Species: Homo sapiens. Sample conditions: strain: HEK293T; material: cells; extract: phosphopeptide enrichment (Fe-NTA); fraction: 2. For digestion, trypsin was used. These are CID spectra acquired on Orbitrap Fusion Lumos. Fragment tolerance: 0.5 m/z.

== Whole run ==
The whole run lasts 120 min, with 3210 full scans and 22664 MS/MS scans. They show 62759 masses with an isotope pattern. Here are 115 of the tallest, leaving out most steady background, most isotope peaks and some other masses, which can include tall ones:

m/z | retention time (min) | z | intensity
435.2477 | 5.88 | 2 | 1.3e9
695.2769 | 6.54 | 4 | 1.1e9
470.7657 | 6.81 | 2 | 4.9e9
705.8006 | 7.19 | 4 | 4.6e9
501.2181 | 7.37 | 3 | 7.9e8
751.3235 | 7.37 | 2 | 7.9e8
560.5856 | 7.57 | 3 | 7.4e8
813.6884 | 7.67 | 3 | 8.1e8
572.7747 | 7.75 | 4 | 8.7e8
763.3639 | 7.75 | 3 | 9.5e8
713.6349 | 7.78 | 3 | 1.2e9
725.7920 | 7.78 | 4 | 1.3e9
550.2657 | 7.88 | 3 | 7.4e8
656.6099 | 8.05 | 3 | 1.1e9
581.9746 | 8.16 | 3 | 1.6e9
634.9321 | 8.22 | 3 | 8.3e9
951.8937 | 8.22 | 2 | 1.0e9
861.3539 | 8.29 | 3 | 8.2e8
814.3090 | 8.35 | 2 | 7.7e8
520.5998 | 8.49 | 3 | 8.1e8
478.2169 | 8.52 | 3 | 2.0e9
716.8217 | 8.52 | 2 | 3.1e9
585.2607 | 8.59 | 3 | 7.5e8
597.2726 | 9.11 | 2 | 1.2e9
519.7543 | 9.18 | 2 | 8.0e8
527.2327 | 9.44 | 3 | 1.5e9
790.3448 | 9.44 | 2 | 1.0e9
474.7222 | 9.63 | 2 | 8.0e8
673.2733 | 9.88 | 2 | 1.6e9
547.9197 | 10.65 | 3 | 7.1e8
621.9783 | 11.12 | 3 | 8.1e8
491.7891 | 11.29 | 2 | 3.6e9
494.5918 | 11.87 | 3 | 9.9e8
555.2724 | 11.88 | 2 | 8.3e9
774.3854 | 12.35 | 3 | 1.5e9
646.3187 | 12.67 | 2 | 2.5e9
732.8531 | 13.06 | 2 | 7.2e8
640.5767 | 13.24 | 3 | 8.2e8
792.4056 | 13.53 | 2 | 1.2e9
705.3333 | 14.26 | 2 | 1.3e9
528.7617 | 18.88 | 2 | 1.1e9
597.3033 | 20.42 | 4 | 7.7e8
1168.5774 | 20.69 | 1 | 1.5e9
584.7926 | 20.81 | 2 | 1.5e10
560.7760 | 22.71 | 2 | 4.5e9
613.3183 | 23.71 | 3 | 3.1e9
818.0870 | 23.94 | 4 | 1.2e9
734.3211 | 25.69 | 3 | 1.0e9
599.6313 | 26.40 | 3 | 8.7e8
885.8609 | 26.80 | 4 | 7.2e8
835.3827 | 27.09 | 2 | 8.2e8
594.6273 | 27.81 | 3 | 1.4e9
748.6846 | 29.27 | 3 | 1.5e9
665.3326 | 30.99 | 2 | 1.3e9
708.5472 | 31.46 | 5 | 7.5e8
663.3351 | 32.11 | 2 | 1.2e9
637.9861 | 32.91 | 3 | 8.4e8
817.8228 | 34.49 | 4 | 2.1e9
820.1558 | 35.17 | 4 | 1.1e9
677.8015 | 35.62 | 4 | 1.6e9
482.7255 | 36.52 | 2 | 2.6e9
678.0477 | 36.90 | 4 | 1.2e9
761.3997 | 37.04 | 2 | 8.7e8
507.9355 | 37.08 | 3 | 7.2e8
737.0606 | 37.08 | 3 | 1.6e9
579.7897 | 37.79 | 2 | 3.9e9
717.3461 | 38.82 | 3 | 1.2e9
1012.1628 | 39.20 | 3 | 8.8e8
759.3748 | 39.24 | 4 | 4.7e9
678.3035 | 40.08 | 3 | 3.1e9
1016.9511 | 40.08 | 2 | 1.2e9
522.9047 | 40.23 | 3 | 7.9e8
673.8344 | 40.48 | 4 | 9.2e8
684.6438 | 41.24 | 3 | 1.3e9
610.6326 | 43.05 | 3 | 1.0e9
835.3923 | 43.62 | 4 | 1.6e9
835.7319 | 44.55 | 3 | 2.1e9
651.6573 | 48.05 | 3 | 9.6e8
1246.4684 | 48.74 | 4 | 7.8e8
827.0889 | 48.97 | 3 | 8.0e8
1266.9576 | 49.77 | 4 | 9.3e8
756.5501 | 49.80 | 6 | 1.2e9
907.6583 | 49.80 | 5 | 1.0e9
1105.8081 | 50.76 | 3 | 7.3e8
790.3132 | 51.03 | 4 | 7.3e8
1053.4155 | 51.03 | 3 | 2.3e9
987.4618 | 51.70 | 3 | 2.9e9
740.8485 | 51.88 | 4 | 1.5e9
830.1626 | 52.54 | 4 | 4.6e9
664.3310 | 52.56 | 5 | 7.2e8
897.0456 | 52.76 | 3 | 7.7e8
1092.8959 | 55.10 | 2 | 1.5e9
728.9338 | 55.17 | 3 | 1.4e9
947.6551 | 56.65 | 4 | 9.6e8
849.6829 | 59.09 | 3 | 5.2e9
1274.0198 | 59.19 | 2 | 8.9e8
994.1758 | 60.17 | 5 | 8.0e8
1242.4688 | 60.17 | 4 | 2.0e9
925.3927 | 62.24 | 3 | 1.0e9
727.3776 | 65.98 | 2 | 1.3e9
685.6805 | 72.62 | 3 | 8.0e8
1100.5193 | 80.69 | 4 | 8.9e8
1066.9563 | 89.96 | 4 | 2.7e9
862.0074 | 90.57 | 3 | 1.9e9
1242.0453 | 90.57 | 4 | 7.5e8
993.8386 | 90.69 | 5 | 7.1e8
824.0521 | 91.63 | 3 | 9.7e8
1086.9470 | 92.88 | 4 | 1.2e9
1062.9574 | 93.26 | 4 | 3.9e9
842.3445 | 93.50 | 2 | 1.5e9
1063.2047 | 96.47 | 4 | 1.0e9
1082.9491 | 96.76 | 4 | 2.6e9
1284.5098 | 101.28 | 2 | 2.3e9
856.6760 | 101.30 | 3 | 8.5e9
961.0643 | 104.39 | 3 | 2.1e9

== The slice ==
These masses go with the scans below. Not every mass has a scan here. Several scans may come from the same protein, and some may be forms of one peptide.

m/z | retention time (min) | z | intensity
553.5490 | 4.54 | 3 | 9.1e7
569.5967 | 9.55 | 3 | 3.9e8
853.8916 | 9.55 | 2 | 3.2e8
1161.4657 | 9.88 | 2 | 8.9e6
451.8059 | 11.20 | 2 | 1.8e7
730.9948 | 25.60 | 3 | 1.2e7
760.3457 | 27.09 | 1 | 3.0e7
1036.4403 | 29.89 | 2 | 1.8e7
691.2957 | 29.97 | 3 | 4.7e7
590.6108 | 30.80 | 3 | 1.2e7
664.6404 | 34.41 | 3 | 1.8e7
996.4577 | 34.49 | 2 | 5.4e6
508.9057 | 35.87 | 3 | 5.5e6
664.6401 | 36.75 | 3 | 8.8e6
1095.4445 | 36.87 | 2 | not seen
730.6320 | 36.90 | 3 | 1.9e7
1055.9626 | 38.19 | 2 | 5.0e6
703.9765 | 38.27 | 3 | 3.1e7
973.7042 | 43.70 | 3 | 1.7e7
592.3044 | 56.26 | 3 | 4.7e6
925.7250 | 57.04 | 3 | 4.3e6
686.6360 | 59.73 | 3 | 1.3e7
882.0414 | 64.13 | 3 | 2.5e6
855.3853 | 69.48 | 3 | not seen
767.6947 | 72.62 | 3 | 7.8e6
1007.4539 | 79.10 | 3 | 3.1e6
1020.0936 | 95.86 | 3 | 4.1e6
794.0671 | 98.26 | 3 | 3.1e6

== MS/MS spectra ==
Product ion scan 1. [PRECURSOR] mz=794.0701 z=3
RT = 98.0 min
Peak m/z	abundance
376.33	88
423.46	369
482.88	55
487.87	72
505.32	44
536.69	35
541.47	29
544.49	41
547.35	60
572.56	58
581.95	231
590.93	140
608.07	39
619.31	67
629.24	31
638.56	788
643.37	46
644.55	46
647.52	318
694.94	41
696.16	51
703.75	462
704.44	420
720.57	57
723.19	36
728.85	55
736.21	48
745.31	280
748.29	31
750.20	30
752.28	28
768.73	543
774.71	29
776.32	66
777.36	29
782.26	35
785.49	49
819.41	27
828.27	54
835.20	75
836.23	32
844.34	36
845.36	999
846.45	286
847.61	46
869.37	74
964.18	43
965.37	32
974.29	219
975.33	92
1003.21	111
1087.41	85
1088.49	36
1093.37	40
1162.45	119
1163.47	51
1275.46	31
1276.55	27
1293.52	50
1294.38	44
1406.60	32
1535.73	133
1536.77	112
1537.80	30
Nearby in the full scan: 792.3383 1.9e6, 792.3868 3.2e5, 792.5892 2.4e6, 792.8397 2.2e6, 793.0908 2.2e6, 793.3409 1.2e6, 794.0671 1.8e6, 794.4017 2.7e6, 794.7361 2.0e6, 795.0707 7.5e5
Putative IDs:
1. (+229.16)-VT(+79.97)PDIEESLLEPENEK(+229.16) 0.99
Ions assigned: y1 = 376.33 | y5²⁺ = 423.46 | y2 = 505.32 | b8-H2O²⁺ = 581.95 | b8²⁺ = 590.93 | y3 = 619.31 | b9-H2O²⁺ = 638.56 | y9²⁺ = 644.55 | b9²⁺ = 647.52 | b10²⁺ = 703.75 | y4 = 748.29 | b11²⁺ = 768.73 | b5 = 835.20 | b5 13C = 836.23 | y5 = 845.36 | y5 13C = 846.45 | y6 = 974.29 | y6 13C = 975.33 | b15²⁺ = 1003.21 | y7 = 1087.41 | y7 13C = 1088.49 | b7 = 1093.37 | b8-H2O = 1162.45 | b8-H2O 13C = 1163.47 | b9 = 1293.52 | b9 13C = 1294.38 | b10 = 1406.60 | b11 = 1535.73 | b11 13C = 1536.77

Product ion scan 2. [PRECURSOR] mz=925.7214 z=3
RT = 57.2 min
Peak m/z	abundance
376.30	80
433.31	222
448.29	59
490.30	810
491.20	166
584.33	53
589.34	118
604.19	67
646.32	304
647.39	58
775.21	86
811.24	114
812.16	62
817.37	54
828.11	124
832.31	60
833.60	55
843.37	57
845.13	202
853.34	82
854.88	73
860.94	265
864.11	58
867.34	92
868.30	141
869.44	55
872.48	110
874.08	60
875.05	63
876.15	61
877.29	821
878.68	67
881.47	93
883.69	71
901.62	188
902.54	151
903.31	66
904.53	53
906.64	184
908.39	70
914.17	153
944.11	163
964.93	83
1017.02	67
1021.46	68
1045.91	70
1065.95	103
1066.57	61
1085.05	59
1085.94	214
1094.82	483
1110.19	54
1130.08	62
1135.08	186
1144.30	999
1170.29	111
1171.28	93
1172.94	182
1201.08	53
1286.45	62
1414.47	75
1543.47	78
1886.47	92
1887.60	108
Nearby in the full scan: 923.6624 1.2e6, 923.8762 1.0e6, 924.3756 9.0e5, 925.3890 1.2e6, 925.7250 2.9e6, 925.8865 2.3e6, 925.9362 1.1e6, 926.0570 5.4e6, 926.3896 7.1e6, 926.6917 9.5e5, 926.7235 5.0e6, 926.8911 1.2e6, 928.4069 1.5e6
Putative IDs:
1. (+42.01)-MAETLPGS(+79.97)GDS(+79.97)GPGTASLGPGVAETGTR 0.35
Ions assigned: b8-H3PO4 or b17-H3PO4²⁺ = 811.24 | b18-H3PO4²⁺ = 867.34 | b9-H3PO4 = 868.30 | a8 = 881.47 | y23-NH3²⁺ or y23-H2O²⁺ = 1085.94 | y23²⁺ = 1094.82 | y12 = 1144.30 | b25-H3PO4²⁺ = 1172.94

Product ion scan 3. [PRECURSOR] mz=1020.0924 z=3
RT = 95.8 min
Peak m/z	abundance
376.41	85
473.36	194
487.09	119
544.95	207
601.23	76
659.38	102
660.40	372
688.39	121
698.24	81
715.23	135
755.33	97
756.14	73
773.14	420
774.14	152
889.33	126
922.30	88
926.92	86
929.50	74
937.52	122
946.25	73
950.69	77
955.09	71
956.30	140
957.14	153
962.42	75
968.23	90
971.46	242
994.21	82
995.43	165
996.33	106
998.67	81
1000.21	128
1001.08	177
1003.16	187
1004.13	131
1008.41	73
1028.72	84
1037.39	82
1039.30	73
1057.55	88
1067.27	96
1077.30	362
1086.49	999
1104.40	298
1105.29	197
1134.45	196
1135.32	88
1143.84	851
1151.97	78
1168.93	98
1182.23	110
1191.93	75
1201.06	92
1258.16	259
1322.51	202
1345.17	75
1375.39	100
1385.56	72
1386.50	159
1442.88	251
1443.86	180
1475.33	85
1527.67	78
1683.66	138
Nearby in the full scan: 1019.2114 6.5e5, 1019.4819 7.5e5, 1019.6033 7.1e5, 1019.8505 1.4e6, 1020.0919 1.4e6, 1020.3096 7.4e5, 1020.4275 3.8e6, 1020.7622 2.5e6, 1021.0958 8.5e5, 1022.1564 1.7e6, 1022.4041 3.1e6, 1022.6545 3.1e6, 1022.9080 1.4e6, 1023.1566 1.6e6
Putative IDs:
1. (+42.01)-MNQEDLDPDS(+79.97)TTDVGDVTNTEEELIR 0.60
2. (+42.01)-MNQEDLDPDST(+79.97)TDVGDVTNTEEELIR 0.15
3. (+42.01)-MNQEDLDPDSTT(+79.97)DVGDVTNTEEELIR 0.15
Ions assigned under the best match: b4 = 544.95 | y5 = 659.38 | y12²⁺ = 688.39 | b6 = 773.14 | b6 13C = 774.14 | y7 = 889.33 | b8-NH3 = 968.23 | y8 = 1003.16 | y8 13C = 1004.13 | y18²⁺ = 1037.39 | y9 = 1104.40 | y9 13C = 1105.29 | y20-H2O²⁺ = 1134.45 | y20²⁺ = 1143.84 | b21-H3PO4²⁺ = 1151.97 | y23²⁺ = 1322.51 | y12 = 1375.39 | y24²⁺ or b24²⁺ = 1386.50 | y25²⁺ or b25²⁺ = 1442.88 | b14 = 1683.66

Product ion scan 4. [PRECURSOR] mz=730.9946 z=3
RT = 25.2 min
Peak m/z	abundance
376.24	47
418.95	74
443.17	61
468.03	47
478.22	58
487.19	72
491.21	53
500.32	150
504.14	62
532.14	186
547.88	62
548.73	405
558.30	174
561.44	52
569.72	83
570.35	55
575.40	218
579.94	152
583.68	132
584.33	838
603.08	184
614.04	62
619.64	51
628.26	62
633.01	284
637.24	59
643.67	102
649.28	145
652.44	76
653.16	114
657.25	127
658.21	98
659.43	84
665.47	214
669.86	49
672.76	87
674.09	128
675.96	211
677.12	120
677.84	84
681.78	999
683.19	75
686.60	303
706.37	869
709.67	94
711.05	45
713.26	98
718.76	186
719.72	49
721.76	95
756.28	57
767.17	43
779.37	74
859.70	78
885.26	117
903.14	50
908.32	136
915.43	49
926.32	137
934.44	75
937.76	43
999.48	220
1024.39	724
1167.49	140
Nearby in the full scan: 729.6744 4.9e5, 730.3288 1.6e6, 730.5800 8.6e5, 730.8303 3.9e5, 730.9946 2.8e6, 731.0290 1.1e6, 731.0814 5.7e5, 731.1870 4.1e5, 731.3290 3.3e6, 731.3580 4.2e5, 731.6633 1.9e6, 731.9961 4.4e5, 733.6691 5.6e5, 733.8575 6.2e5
Putative IDs:
1. (+229.16)-AGEAPTENPAPPTQQSS(+79.97)AE 0.50
2. (+229.16)-AGEAPTENPAPPTQQS(+79.97)SAE 0.25
3. (+229.16)-AGEAPTENPAPPT(+79.97)QQSSAE 0.10
Ions assigned under the best match: b3 = 487.19 | b9²⁺ = 548.73 | b4 = 558.30 | b10-H2O²⁺ = 575.40 | b10²⁺ = 584.33 | b11²⁺ = 633.01 | b12²⁺ = 681.78 | b6 = 756.28 | b7 = 885.26 | y9-H3PO4 = 926.32 | b8 = 999.48 | y9 = 1024.39 | b10 = 1167.49

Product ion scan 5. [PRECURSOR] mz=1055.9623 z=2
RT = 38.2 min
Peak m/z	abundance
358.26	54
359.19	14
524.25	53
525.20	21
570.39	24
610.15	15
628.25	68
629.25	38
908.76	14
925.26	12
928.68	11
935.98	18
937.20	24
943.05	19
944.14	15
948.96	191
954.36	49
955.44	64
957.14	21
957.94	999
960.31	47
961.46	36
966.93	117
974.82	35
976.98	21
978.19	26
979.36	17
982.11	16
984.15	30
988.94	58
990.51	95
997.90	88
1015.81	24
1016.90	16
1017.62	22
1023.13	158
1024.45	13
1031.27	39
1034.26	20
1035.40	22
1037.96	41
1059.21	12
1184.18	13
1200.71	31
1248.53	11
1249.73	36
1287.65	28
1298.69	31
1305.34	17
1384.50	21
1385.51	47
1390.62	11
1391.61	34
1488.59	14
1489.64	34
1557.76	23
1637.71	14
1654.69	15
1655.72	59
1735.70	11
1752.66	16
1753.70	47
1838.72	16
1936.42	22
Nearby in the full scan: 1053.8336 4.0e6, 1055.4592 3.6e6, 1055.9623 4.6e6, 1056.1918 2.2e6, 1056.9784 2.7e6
Putative IDs:
1. (+229.16)-QPS(+79.97)PSHDGSLS(+79.97)PLQDR picked at isotope +1 0.85
2. (+229.16)-QPS(+79.97)PSHDGS(+79.97)LSPLQDR picked at isotope +1 0.10
Ions assigned under the best match: b1 = 358.26 | b1 13C = 359.19 | b3-H3PO4 = 524.25 | b3-H3PO4 13C = 525.20 | y5 = 628.25 | y9-H3PO4 = 954.36 | b7-H3PO4 = 960.31 | b7-H3PO4 13C = 961.46 | b8-H3PO4 = 1017.62 | y9-NH3 = 1035.40 | b10-NH3 = 1298.69 | b11-H3PO4 = 1384.50 | y13-H3PO4 = 1390.62 | y12 = 1391.61 | y14-H3PO4 = 1557.76 | y15-H3PO4 = 1654.69 | y14 = 1655.72

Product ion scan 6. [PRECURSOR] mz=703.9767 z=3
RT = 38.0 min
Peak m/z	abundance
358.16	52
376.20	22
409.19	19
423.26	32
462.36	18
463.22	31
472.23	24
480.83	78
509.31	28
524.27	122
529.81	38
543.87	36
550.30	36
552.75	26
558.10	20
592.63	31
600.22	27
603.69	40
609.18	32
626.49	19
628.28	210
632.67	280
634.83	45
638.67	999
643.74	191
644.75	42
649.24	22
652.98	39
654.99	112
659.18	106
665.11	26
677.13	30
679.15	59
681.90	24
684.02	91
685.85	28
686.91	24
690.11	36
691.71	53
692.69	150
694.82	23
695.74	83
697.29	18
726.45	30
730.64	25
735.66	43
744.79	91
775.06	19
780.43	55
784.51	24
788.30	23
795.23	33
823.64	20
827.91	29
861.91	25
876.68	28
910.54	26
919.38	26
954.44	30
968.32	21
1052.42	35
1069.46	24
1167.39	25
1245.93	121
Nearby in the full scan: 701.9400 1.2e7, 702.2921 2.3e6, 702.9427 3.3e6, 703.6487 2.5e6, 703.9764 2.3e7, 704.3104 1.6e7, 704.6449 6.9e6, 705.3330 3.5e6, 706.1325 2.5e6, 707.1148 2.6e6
Putative IDs:
1. (+229.16)-QPS(+79.97)PSHDGSLS(+79.97)PLQDR 0.95
Ions assigned: b1 = 358.16 | b6-H3PO4²⁺ = 423.26 | b7-H3PO4²⁺ = 480.83 | b8-H3PO4²⁺ = 509.31 | b3-H3PO4 = 524.27 | y5 = 628.28 | y11-H2O²⁺ = 643.74 | y11²⁺ = 652.98 | b11-H3PO4²⁺ = 692.69 | y6-H3PO4 = 697.29 | y13²⁺ = 744.79 | y6 = 795.23 | y15-H3PO4²⁺ = 827.91 | b14-H3PO4²⁺ = 861.91 | b15-H3PO4²⁺ = 919.38 | y9-H3PO4 = 954.44 | y9 = 1052.42 | y10-H3PO4 = 1069.46 | y10 = 1167.39

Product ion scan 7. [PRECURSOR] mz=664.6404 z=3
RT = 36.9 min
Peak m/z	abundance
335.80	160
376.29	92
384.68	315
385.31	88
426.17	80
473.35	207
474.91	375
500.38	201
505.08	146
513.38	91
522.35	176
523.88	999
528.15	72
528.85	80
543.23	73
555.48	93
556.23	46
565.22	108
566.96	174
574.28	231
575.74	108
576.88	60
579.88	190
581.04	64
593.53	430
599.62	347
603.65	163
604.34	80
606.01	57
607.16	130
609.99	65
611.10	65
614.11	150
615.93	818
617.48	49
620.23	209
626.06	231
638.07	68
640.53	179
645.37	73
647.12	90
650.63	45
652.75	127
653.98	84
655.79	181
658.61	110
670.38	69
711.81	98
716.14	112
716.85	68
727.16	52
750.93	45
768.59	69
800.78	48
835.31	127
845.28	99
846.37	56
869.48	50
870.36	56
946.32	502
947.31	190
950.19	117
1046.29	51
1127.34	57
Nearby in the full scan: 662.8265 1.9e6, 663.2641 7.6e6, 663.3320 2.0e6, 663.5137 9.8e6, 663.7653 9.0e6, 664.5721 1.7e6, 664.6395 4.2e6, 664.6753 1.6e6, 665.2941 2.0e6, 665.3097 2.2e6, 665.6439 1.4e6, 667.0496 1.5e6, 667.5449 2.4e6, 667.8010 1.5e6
Putative IDs:
1. (+229.16)-GGDSIGETPT(+79.97)PGAS(+79.97)K(+229.16) 0.99
Ions assigned: y1 = 376.29 | y5²⁺ = 384.68 | y7-H3PO4²⁺ = 474.91 | b9-H2O²⁺ = 513.38 | b9²⁺ = 522.35 | y7²⁺ = 523.88 | y2 = 543.23 | y8²⁺ = 574.28 | y3 = 614.11 | y5-H3PO4 = 670.38 | b7 = 845.28 | b7 13C = 846.37 | b8 = 946.32 | b8 13C = 947.31 | y7 = 1046.29

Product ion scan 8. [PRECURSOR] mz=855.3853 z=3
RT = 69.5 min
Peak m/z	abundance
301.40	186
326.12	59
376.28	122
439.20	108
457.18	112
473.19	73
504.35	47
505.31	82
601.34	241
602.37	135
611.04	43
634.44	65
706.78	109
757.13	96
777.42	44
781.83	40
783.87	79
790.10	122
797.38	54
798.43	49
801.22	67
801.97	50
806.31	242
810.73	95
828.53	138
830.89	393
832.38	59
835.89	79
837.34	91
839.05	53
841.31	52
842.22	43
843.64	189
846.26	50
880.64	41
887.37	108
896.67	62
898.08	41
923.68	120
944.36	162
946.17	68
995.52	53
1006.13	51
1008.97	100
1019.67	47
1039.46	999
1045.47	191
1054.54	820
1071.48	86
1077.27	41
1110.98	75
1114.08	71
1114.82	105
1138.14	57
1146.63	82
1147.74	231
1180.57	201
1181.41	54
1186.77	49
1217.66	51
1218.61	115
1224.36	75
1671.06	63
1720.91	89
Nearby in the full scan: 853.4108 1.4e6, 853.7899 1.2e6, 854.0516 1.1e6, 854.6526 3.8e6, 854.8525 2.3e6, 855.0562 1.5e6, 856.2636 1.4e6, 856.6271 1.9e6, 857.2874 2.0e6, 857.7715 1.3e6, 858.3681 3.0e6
Putative IDs:
1. (+42.01)-AETLPGS(+79.97)GDSGPGTASLGPGVAETGTR 0.45
2. (+42.01)-AETLPGSGDS(+79.97)GPGTASLGPGVAETGTR 0.30
3. (+42.01)-AETLPGSGDSGPGTAS(+79.97)LGPGVAETGTR 0.10
4. (+42.01)-AETLPGSGDSGPGT(+79.97)ASLGPGVAETGTR 0.05
Ions assigned under the best match: b3-H2O = 326.12 | b4-H2O = 439.20 | b4 = 457.18 | b6 = 611.04 | y8 or b18-H3PO4²⁺ = 790.10 | b17²⁺ = 810.73 | y9 = 887.37 | y10 = 944.36 | y11-H2O = 1039.46 | y23-H2O²⁺ = 1045.47 | y23²⁺ = 1054.54 | y24²⁺ = 1110.98 | b26-H3PO4²⁺ = 1146.63

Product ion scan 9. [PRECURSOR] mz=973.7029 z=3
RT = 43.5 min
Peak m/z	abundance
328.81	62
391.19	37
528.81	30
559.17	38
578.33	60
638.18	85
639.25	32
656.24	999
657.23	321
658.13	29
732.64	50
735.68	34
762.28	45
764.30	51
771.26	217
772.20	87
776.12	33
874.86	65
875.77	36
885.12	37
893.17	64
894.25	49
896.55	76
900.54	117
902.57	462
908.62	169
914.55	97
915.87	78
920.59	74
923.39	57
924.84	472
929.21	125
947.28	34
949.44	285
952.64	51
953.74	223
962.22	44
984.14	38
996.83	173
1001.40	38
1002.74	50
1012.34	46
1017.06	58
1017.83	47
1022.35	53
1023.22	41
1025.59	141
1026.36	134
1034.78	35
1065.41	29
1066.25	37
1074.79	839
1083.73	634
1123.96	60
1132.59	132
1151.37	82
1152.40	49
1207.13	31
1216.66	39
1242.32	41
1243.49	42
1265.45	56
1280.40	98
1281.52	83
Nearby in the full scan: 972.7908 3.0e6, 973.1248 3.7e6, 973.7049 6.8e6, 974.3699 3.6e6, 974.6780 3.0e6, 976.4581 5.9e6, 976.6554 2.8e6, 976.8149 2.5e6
Putative IDs:
1. (+229.16)-NYAGEEEEEGS(+79.97)GSS(+79.97)EGFDPPATDR 0.45
2. (+229.16)-NYAGEEEEEGSGS(+79.97)S(+79.97)EGFDPPATDR 0.25
3. (+229.16)-NYAGEEEEEGS(+79.97)GS(+79.97)SEGFDPPATDR 0.20
Ions assigned under the best match: y3 = 391.19 | y5 = 559.17 | b3 = 578.33 | y6-H2O = 638.18 | y6 = 656.24 | y6 13C = 657.23 | b5 = 764.30 | y7 = 771.26 | y7 13C = 772.20 | y17-H3PO4²⁺ = 900.54 | b14²⁺ = 908.62 | y17²⁺ = 949.44 | b16²⁺ = 1001.40 | b7 = 1022.35 | b7 13C = 1023.22 | b17-H3PO4²⁺ = 1025.59 | b17²⁺ = 1074.79 | b18-H3PO4²⁺ = 1083.73 | b18²⁺ = 1132.59 | b8 = 1151.37 | b8 13C = 1152.40 | y22²⁺ = 1207.13 | b9 = 1280.40 | b9 13C = 1281.52

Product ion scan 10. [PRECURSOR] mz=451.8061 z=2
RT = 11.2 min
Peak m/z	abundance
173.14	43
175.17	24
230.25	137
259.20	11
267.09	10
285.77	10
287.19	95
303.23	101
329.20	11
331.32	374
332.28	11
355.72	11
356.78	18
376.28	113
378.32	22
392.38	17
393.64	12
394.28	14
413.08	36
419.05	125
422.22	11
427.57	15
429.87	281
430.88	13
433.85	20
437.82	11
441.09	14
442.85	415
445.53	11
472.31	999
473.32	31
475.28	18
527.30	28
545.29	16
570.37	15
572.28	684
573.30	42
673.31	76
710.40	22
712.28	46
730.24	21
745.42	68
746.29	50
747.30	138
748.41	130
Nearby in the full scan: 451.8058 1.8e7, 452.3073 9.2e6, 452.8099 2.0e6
Putative IDs: unidentified

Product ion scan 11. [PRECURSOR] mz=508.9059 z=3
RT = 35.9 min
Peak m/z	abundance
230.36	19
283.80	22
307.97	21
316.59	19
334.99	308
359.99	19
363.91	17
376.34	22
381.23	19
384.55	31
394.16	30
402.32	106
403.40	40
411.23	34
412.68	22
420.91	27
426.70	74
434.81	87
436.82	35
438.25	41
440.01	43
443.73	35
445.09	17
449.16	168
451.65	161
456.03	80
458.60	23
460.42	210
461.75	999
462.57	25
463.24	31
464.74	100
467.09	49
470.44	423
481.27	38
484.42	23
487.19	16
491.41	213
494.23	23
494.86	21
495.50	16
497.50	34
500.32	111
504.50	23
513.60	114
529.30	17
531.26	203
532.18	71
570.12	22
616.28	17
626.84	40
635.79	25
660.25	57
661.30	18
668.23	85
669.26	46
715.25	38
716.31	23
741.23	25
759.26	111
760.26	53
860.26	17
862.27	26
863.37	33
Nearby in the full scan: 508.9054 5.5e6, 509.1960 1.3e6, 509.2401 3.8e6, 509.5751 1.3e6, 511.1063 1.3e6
Putative IDs:
1. (+229.16)-ETS(+79.97)MVHELNR 0.75
Ions assigned: y5²⁺ = 334.99 | y3 = 402.32 | y3 13C = 403.40 | b2 = 460.42 | y8-H3PO4²⁺ = 484.42 | b7-H3PO4²⁺ = 513.60 | b3-H3PO4 = 529.30 | y4 = 531.26 | y4 13C = 532.18 | b9-H3PO4²⁺ = 626.84 | b4-H3PO4 = 660.25 | b4-H3PO4 13C = 661.30 | y5 = 668.23 | y5 13C = 669.26 | b5-H3PO4 = 759.26 | b5-H3PO4 13C = 760.26

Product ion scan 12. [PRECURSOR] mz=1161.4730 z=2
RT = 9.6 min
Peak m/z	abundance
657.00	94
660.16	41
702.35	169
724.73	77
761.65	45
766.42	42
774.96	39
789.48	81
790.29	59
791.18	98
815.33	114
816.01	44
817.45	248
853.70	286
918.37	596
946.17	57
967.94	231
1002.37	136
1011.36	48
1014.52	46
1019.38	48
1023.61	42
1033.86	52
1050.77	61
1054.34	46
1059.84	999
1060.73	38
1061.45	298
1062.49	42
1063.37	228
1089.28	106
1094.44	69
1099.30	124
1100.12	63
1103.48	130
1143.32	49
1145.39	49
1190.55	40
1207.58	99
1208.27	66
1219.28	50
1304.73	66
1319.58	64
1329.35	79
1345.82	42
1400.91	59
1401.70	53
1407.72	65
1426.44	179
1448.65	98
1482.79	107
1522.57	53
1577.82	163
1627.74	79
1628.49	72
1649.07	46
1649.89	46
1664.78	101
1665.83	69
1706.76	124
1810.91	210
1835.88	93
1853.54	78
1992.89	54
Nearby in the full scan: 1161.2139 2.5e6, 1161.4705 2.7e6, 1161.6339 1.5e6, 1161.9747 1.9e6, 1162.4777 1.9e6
Putative IDs:
1. (+229.16)-K(+229.16)DDEDEEEEEEVS(+79.97)DS 0.75
2. (+229.16)-K(+229.16)DDEDEEEEEEVSDS(+79.97) 0.25
Ions assigned under the best match: b2 = 702.35 | a3 = 789.48 | b3 = 817.45 | b11²⁺ or a4 = 918.37 | b12²⁺ = 967.94 | b13-H3PO4²⁺ = 1002.37 | b14-H3PO4²⁺ = 1059.84 | b5 = 1061.45 | b5 13C = 1062.49 | b6 = 1190.55 | b7 = 1319.58 | b8 = 1448.65 | y13-H3PO4 = 1522.57 | b9 = 1577.82 | b10 = 1706.76 | b11 = 1835.88

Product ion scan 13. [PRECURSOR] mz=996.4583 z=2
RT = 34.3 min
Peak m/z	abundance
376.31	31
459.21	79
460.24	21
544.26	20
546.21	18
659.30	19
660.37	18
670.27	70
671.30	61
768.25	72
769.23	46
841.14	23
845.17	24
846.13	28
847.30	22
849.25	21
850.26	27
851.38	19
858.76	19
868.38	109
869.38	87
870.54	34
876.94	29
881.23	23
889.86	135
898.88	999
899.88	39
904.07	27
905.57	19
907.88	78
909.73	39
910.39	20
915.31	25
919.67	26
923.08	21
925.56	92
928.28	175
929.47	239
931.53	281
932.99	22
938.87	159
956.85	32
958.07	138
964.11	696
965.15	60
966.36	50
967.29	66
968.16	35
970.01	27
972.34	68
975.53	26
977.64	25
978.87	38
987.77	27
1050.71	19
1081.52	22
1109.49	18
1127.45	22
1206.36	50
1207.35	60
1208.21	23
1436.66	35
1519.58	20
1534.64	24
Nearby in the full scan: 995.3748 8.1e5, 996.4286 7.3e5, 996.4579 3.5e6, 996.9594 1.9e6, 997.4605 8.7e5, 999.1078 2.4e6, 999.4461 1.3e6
Putative IDs:
1. (+229.16)-GGDSIGET(+79.97)PTPGAS(+79.97)K(+229.16) 0.85
Ions assigned: y1 = 376.31 | b3 = 459.21 | b3 13C = 460.24 | b4 = 546.21 | b5 = 659.30 | y5-H3PO4 = 670.27 | y4 = 671.30 | y5 = 768.25 | y5 13C = 769.23 | y7-H3PO4 = 868.38 | y6 = 869.38 | y6 13C = 870.54 | b8-H3PO4 = 928.28

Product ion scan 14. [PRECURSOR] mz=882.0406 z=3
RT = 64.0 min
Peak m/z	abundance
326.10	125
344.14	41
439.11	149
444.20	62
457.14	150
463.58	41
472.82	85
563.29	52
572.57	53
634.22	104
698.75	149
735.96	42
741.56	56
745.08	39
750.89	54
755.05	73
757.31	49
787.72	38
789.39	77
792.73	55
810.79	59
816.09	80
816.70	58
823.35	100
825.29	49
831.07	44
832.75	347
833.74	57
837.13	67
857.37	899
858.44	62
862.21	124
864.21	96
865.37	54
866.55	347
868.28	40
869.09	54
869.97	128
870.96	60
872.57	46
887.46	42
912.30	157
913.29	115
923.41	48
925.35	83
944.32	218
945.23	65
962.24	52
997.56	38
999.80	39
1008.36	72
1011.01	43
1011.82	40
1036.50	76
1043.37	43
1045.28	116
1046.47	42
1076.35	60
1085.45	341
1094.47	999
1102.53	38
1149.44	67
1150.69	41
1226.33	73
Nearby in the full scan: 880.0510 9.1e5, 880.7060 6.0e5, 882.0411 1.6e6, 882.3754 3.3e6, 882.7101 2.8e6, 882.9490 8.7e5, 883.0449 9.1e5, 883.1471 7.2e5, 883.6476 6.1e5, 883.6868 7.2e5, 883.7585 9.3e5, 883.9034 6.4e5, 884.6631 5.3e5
Putative IDs:
1. (+42.01)-AETLPGS(+79.97)GDS(+79.97)GPGTASLGPGVAETGTR 0.65
2. (+42.01)-AETLPGSGDSGPGT(+79.97)AS(+79.97)LGPGVAETGTR 0.15
Ions assigned under the best match: b3-H2O = 326.10 | b3 = 344.14 | b4-H2O = 439.11 | b4 = 457.14 | y10²⁺ = 472.82 | y5 = 563.29 | y6 = 634.22 | y16²⁺ = 735.96 | b15²⁺ = 750.89 | y9 = 887.46 | y20-NH3²⁺ or y20-H2O²⁺ = 925.35 | y10 = 944.32 | y10 13C = 945.23 | b11-H3PO4 = 1076.35 | y23-H2O²⁺ = 1085.45 | y23²⁺ = 1094.47

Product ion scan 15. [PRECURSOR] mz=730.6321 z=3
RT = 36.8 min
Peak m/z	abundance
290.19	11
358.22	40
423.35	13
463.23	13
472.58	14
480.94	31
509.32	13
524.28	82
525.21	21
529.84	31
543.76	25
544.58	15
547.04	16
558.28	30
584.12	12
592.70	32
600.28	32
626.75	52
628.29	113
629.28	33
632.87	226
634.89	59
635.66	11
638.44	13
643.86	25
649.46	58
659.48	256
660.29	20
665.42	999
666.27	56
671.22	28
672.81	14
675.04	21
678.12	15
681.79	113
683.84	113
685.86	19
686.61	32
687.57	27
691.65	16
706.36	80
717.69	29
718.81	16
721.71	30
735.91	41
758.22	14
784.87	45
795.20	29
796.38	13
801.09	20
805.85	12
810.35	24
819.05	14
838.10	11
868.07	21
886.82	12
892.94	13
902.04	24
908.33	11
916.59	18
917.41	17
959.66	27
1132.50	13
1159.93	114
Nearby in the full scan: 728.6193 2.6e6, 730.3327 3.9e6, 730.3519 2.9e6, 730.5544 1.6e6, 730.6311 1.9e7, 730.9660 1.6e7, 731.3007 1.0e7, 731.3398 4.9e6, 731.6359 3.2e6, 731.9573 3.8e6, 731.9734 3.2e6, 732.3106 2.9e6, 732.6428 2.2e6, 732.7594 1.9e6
Compared with scan 6, the neutral mass is about 79.97 Da heavier. The peaks in common include scan 6's b1, y5 and y6. Moved by the same mass, divided by the ion's charge: scan 6's y13²⁺ to 784.87.
Putative IDs:
1. (+229.16)-QPS(+79.97)PSHDGS(+79.97)LS(+79.97)PLQDR 0.90
2. (+229.16)-QPSPS(+79.97)HDGS(+79.97)LS(+79.97)PLQDR 0.05
Ions assigned under the best match: b1 = 358.22 | b7-H3PO4²⁺ = 480.94 | b3-H3PO4 = 524.28 | b3-H3PO4 13C = 525.21 | b9-H3PO4²⁺ = 592.70 | y5 = 628.29 | y5 13C = 629.28 | b9-H2O²⁺ = 632.87 | y11-H3PO4²⁺ = 643.86 | b10-H3PO4²⁺ = 649.46 | y11-H2O²⁺ = 683.84 | y13-H3PO4²⁺ = 735.91 | y13²⁺ = 784.87 | y6 = 795.20 | y6 13C = 796.38 | y7-H3PO4 = 810.35 | b14-H3PO4²⁺ = 902.04 | b15-H3PO4²⁺ = 959.66

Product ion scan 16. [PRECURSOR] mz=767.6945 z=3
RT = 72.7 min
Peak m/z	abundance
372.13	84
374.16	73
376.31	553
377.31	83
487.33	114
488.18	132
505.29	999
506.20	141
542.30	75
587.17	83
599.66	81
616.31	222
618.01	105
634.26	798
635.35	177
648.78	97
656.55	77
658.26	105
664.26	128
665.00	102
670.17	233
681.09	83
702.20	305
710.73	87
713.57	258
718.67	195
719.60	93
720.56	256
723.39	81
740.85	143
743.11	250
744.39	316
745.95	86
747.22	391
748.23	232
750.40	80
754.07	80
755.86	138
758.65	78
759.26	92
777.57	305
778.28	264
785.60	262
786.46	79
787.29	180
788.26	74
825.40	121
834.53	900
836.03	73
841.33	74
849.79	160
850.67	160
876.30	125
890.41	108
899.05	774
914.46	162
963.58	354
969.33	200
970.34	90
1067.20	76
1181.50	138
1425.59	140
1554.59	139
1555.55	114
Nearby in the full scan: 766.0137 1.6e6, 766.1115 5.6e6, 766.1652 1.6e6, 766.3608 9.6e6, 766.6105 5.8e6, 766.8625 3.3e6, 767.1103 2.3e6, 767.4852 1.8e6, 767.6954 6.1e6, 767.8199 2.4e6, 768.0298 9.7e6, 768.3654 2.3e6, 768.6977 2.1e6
Putative IDs:
1. (+229.16)-IDEAES(+79.97)LNDEELEEK(+229.16) 0.99
Ions assigned: y4²⁺ = 374.16 | y1 = 376.31 | y1 13C = 377.31 | y2-NH3 = 488.18 | y2 = 505.29 | y2 13C = 506.20 | b8-H3PO4²⁺ = 542.30 | b3 = 587.17 | b9-H3PO4²⁺ = 599.66 | y3-H2O = 616.31 | y8²⁺ = 618.01 | y3 = 634.26 | y3 13C = 635.35 | b9²⁺ = 648.78 | b4 = 658.26 | b10-H3PO4²⁺ = 664.26 | b10²⁺ = 713.57 | y4 = 747.22 | y4 13C = 748.23 | b11²⁺ = 777.57 | b12-H3PO4²⁺ = 785.60 | b5 = 787.29 | b5 13C = 788.26 | b12-H2O²⁺ = 825.40 | b12²⁺ = 834.53 | b13-H3PO4²⁺ = 849.79 | y5 = 876.30 | b13²⁺ = 899.05 | b14-H3PO4²⁺ = 914.46 | b14²⁺ = 963.58 | b7 = 1067.20 | b8 = 1181.50 | b10 = 1425.59 | b11 = 1554.59 | b11 13C = 1555.55

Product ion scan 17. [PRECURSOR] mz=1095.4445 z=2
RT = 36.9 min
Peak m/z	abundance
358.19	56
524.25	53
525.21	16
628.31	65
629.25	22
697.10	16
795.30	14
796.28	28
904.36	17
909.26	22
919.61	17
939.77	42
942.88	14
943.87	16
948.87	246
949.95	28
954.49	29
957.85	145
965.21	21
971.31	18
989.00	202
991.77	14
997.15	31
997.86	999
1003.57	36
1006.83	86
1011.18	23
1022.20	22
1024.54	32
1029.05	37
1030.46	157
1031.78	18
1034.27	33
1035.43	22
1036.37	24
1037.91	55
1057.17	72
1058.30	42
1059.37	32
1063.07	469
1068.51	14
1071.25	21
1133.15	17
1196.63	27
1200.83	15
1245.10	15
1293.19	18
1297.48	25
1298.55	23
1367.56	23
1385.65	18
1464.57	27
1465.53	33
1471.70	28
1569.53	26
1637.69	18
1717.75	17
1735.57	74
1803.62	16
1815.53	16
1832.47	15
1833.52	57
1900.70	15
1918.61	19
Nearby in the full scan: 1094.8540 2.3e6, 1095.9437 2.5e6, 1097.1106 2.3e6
Same neutral mass as scan 15, at another charge and at about the same time. Shared peaks include that scan's b1, y5 and y6.
Putative IDs:
1. (+229.16)-QPS(+79.97)PSHDGS(+79.97)LS(+79.97)PLQDR 0.55
2. (+229.16)-QPS(+79.97)PS(+79.97)HDGSLS(+79.97)PLQDR 0.25
3. (+229.16)-QPSPS(+79.97)HDGS(+79.97)LS(+79.97)PLQDR 0.05
Ions assigned under the best match: b1 = 358.19 | b3-H3PO4 = 524.25 | b3-H3PO4 13C = 525.21 | y5 = 628.31 | y5 13C = 629.25 | y6 = 795.30 | a7 = 1030.46 | y9-H3PO4 = 1034.27 | y9-H3PO4 13C = 1035.43 | b10-H3PO4 = 1297.48 | b10-H3PO4 13C = 1298.55 | b11-H3PO4 = 1464.57 | y12 = 1471.70 | y14-H3PO4 = 1637.69 | y14 = 1735.57 | b14 = 1900.70

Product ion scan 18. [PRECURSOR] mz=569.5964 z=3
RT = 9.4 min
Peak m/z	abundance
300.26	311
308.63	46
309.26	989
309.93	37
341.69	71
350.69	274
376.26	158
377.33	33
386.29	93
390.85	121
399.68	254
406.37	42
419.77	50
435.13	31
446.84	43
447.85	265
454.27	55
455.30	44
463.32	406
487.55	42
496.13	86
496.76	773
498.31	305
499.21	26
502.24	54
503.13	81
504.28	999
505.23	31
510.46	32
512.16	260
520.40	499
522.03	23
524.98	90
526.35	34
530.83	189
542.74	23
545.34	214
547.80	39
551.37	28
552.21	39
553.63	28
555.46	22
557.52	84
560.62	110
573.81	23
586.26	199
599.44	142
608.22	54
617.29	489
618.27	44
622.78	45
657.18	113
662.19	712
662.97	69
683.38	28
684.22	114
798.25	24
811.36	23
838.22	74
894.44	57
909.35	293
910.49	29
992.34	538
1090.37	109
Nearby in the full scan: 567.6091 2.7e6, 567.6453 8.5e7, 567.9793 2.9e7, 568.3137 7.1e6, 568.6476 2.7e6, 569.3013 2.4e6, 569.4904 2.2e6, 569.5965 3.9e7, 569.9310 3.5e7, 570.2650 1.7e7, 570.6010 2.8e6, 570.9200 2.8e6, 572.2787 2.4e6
Putative IDs:
1. (+229.16)-GSET(+79.97)PGAT(+79.97)PGSK(+229.16) 0.90
2. (+229.16)-GS(+79.97)ETPGAT(+79.97)PGSK(+229.16) 0.10
Ions assigned under the best match: y4²⁺ = 309.26 | y5-H3PO4²⁺ = 350.69 | y1 = 376.26 | y1 13C = 377.33 | y6-H3PO4²⁺ = 386.29 | y5²⁺ = 399.68 | b7-H3PO4²⁺ = 406.37 | b6²⁺ = 419.77 | y6²⁺ = 435.13 | y2 = 463.32 | b8-H3PO4²⁺ = 496.76 | y3-H2O = 502.24 | b3 = 503.13 | y8²⁺ = 512.16 | y3 = 520.40 | b9-H3PO4²⁺ = 545.34 | b10-H3PO4²⁺ = 573.81 | b4-H3PO4 = 586.26 | y4 = 617.29 | b10²⁺ = 622.78 | b11-H2O²⁺ = 657.18 | b5-H3PO4 = 683.38 | b4 = 684.22 | b7-H3PO4 = 811.36 | b6 = 838.22 | b7 = 909.35 | b7 13C = 910.49 | b8-H3PO4 = 992.34 | b8 = 1090.37

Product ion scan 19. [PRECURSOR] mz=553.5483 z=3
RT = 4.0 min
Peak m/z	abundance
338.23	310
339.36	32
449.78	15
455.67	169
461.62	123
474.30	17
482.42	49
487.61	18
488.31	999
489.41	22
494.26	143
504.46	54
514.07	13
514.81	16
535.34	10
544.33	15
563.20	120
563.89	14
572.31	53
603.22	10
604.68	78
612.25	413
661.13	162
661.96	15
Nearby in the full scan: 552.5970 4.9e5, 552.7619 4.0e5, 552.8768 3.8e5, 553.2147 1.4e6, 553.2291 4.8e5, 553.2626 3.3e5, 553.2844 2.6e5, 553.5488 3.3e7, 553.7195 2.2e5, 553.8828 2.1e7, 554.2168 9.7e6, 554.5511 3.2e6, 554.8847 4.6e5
Putative IDs: no reliable match

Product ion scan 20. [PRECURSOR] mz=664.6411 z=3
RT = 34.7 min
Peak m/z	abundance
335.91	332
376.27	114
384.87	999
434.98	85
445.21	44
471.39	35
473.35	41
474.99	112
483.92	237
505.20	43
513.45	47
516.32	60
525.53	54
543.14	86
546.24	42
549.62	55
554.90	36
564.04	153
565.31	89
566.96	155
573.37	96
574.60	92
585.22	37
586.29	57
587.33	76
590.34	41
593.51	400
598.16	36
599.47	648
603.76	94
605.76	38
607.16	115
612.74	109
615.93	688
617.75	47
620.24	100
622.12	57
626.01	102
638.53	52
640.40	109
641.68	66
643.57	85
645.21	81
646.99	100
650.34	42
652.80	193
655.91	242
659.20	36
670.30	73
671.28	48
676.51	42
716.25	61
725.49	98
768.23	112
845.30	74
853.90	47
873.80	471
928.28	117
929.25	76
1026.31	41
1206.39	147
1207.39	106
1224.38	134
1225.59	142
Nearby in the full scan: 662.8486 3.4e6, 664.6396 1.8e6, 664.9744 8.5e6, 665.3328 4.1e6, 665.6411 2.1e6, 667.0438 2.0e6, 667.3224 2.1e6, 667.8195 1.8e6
Same neutral mass as scan 13, in a different charge state and at about the same time. Recurring here: that scan's b4, b5, y1 and y5.
Putative IDs:
1. (+229.16)-GGDSIGET(+79.97)PTPGAS(+79.97)K(+229.16) 0.98
Ions assigned: y5-H3PO4²⁺ or y4²⁺ = 335.91 | y1 = 376.27 | y5²⁺ = 384.87 | y7-H3PO4²⁺ or y6²⁺ = 434.98 | y2-H3PO4 = 445.21 | y7²⁺ = 483.92 | y3-H3PO4 = 516.32 | y2 = 543.14 | b4 = 546.24 | b10-H3PO4²⁺ = 564.04 | y8-H2O²⁺ = 565.31 | y4-H3PO4 = 573.37 | b10-H2O²⁺ = 603.76 | b10²⁺ or b11-H3PO4²⁺ = 612.74 | b5 = 659.20 | y5-H3PO4 = 670.30 | b13-H3PO4²⁺ = 676.51 | b6 = 716.25 | b13²⁺ = 725.49 | y5 = 768.23 | b7 = 845.30 | b8-H3PO4 = 928.28 | b8-H3PO4 13C = 929.25 | b8 = 1026.31 | b10-H2O = 1206.39 | b10-H2O 13C = 1207.39 | b10 = 1224.38

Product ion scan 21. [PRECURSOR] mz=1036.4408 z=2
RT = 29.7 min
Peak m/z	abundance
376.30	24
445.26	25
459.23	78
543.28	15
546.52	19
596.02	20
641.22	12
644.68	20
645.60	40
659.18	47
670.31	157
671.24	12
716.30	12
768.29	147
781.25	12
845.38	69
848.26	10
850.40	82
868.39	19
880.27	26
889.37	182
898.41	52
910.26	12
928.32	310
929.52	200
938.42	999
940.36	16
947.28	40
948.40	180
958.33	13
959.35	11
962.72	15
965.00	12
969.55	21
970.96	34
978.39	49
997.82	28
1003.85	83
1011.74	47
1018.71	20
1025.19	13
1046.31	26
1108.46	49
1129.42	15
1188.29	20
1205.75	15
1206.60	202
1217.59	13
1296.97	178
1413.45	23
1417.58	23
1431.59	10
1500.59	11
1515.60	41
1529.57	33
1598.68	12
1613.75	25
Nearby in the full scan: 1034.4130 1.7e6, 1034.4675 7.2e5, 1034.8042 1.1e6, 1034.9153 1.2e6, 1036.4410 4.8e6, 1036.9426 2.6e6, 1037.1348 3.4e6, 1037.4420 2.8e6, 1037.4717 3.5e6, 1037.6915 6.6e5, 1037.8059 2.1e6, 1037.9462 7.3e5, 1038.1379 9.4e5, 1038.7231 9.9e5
Against scan 13, this peptide measures about 79.96 Da heavier. The peaks in common include scan 13's b3, b5, y1 and y5.
Putative IDs:
1. (+229.16)-GGDSIGET(+79.97)PT(+79.97)PGAS(+79.97)K(+229.16) 0.99
Ions assigned: y1 = 376.30 | y2-H3PO4 = 445.26 | b3 = 459.23 | b5 = 659.18 | y5-H3PO4 = 670.31 | b6 = 716.30 | y5 = 768.29 | b7 = 845.38 | b8-H3PO4 = 928.32 | y7-H3PO4 = 948.40 | y7 = 1046.31 | y8-H3PO4 = 1129.42 | b10-H3PO4 = 1206.60 | y10 = 1413.45 | b13-H3PO4 = 1431.59 | y12-H3PO4 = 1515.60 | b13 = 1529.57 | y12 = 1613.75

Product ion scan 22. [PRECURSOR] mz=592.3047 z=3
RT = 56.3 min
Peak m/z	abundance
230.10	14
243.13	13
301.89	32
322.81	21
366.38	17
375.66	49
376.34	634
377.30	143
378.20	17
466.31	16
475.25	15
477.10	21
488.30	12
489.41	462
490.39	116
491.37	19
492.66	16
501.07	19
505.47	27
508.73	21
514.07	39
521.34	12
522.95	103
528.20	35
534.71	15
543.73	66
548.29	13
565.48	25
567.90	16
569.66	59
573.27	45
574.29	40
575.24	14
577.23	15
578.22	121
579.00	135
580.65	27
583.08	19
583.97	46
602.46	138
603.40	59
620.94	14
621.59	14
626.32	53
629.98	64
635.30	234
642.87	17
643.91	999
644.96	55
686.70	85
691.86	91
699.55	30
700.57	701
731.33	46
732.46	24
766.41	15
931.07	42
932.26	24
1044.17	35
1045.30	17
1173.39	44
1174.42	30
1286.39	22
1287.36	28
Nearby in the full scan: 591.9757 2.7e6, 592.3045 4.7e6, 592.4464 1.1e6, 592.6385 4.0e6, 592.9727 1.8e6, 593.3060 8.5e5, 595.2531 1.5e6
Putative IDs:
1. (+229.16)-EEQNLEAY(+79.97)IK(+229.16) 0.30
Ions assigned: y1 = 376.34 | y1 13C = 377.30 | y2 = 489.41 | y2 13C = 490.39 | b8²⁺ = 643.91 | b9²⁺ = 700.57 | b8 = 1286.39

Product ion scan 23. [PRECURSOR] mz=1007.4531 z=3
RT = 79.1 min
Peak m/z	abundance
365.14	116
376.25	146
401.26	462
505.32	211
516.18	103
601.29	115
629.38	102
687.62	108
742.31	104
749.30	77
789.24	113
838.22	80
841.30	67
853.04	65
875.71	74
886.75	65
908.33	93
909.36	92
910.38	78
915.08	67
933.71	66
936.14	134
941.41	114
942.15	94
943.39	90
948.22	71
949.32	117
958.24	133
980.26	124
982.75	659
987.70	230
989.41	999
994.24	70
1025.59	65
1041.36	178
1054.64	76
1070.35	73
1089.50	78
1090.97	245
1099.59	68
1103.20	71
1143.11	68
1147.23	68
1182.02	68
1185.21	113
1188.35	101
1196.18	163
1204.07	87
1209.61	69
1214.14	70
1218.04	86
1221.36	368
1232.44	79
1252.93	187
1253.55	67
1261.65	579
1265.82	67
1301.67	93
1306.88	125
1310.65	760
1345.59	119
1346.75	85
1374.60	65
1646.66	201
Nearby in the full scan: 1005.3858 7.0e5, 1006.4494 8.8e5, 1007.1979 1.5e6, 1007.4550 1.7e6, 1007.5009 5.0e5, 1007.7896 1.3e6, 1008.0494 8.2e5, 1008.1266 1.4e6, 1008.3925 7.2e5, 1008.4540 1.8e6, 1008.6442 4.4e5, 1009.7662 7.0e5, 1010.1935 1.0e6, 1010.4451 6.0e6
Putative IDs:
1. (+229.16)-GPLSEETEASDSVDGGHDS(+79.97)VILDPER 0.90
Ions assigned: y3 = 401.26 | y4 = 516.18 | y5 = 629.38 | y6 = 742.31 | y15²⁺ = 838.22 | y7 = 841.30 | y16-H2O²⁺ = 886.75 | b17²⁺ = 949.32 | y9-H3PO4 = 1025.59 | b19-H3PO4²⁺ or y20-H3PO4²⁺ = 1041.36 | b8-H2O = 1054.64 | b22-H3PO4²⁺ = 1204.07 | b22²⁺ = 1252.93 | b23-H3PO4²⁺ = 1261.65 | b23-H2O²⁺ = 1301.67 | b23²⁺ = 1310.65 | b11 = 1345.59 | b11 13C = 1346.75 | b14 = 1646.66

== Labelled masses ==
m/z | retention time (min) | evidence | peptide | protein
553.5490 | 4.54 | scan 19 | unlabelled | -
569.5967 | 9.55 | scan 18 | (+229.16)-GSET(+79.97)PGAT(+79.97)PGSK(+229.16) (site uncertain) | SF3B1
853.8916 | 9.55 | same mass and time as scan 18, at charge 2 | (+229.16)-GSET(+79.97)PGAT(+79.97)PGSK(+229.16) (site uncertain) | SF3B1
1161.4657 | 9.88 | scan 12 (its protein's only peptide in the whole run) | (+229.16)-K(+229.16)DDEDEEEEEEVS(+79.97)DS (site uncertain) | SNIP1 (rests on one peptide)
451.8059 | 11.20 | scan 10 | unlabelled | -
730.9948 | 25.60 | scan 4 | (+229.16)-AGEAPTENPAPPTQQSS(+79.97)AE (site uncertain) | YBX3
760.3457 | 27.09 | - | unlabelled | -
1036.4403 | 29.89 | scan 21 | (+229.16)-GGDSIGET(+79.97)PT(+79.97)PGAS(+79.97)K(+229.16) | SF3B1
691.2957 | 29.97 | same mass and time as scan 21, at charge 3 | (+229.16)-GGDSIGET(+79.97)PT(+79.97)PGAS(+79.97)K(+229.16) | SF3B1
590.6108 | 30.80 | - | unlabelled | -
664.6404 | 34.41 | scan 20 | (+229.16)-GGDSIGET(+79.97)PTPGAS(+79.97)K(+229.16) | SF3B1
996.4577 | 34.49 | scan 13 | (+229.16)-GGDSIGET(+79.97)PTPGAS(+79.97)K(+229.16) | SF3B1
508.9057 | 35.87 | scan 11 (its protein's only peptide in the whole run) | (+229.16)-ETS(+79.97)MVHELNR (uncertain) | SEC61A1, if the peptide is right (rests on one peptide)
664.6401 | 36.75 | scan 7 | (+229.16)-GGDSIGETPT(+79.97)PGAS(+79.97)K(+229.16) | SF3B1
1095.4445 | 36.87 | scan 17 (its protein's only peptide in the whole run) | (+229.16)-QPS(+79.97)PSHDGS(+79.97)LS(+79.97)PLQDR (site uncertain) | PPP1R14A (rests on one peptide)
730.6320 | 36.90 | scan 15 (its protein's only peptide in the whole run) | (+229.16)-QPS(+79.97)PSHDGS(+79.97)LS(+79.97)PLQDR (site uncertain) | PPP1R14A (rests on one peptide)
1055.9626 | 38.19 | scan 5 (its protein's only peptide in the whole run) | (+229.16)-QPS(+79.97)PSHDGSLS(+79.97)PLQDR picked at isotope +1 (site uncertain) | PPP1R14A (rests on one peptide)
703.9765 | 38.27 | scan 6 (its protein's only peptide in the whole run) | (+229.16)-QPS(+79.97)PSHDGSLS(+79.97)PLQDR | PPP1R14A (rests on one peptide)
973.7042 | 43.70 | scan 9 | (+229.16)-NYAGEEEEEGS(+79.97)GSS(+79.97)EGFDPPATDR (site uncertain) | YBX3
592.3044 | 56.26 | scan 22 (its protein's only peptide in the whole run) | (+229.16)-EEQNLEAY(+79.97)IK(+229.16) (only a guess) | PRDM8, if the peptide is right (rests on one peptide)
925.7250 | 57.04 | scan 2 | (+42.01)-MAETLPGS(+79.97)GDS(+79.97)GPGTASLGPGVAETGTR (only a guess) | SAFB2, if the peptide is right
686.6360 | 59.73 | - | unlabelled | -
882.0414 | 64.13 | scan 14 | (+42.01)-AETLPGS(+79.97)GDS(+79.97)GPGTASLGPGVAETGTR (uncertain) | SAFB2, if the peptide is right
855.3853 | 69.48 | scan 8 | (+42.01)-AETLPGS(+79.97)GDSGPGTASLGPGVAETGTR (site uncertain) | SAFB2
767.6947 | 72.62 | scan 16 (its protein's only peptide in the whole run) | (+229.16)-IDEAES(+79.97)LNDEELEEK(+229.16) | SMARCA5 (rests on one peptide)
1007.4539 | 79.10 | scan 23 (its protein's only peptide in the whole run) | (+229.16)-GPLSEETEASDSVDGGHDS(+79.97)VILDPER | NEK3 (rests on one peptide)
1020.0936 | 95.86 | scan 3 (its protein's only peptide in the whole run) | (+42.01)-MNQEDLDPDS(+79.97)TTDVGDVTNTEEELIR (site uncertain) | CENPK (rests on one peptide)
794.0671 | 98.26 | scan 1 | (+229.16)-VT(+79.97)PDIEESLLEPENEK(+229.16) | SAFB2

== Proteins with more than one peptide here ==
- Scans 1 and 8: 2 peptides of Scaffold attachment factor B2 (SAFB2, Q14151). These scans cover residues 2-28 and 200-215 of its 953 residues. Scans 2 and 14 may belong here too.
- Scans 4 and 9: 2 peptides of Y-box-binding protein 3 (YBX3, P16989). These scans cover residues 191-214 and 354-372 of its 372 residues.
- Scans 7, 13, 18, 20 and 21: 2 peptides of Splicing factor 3B subunit 1 (SF3B1, O75533). These scans cover residues 241-252 and 319-333 of its 1304 residues.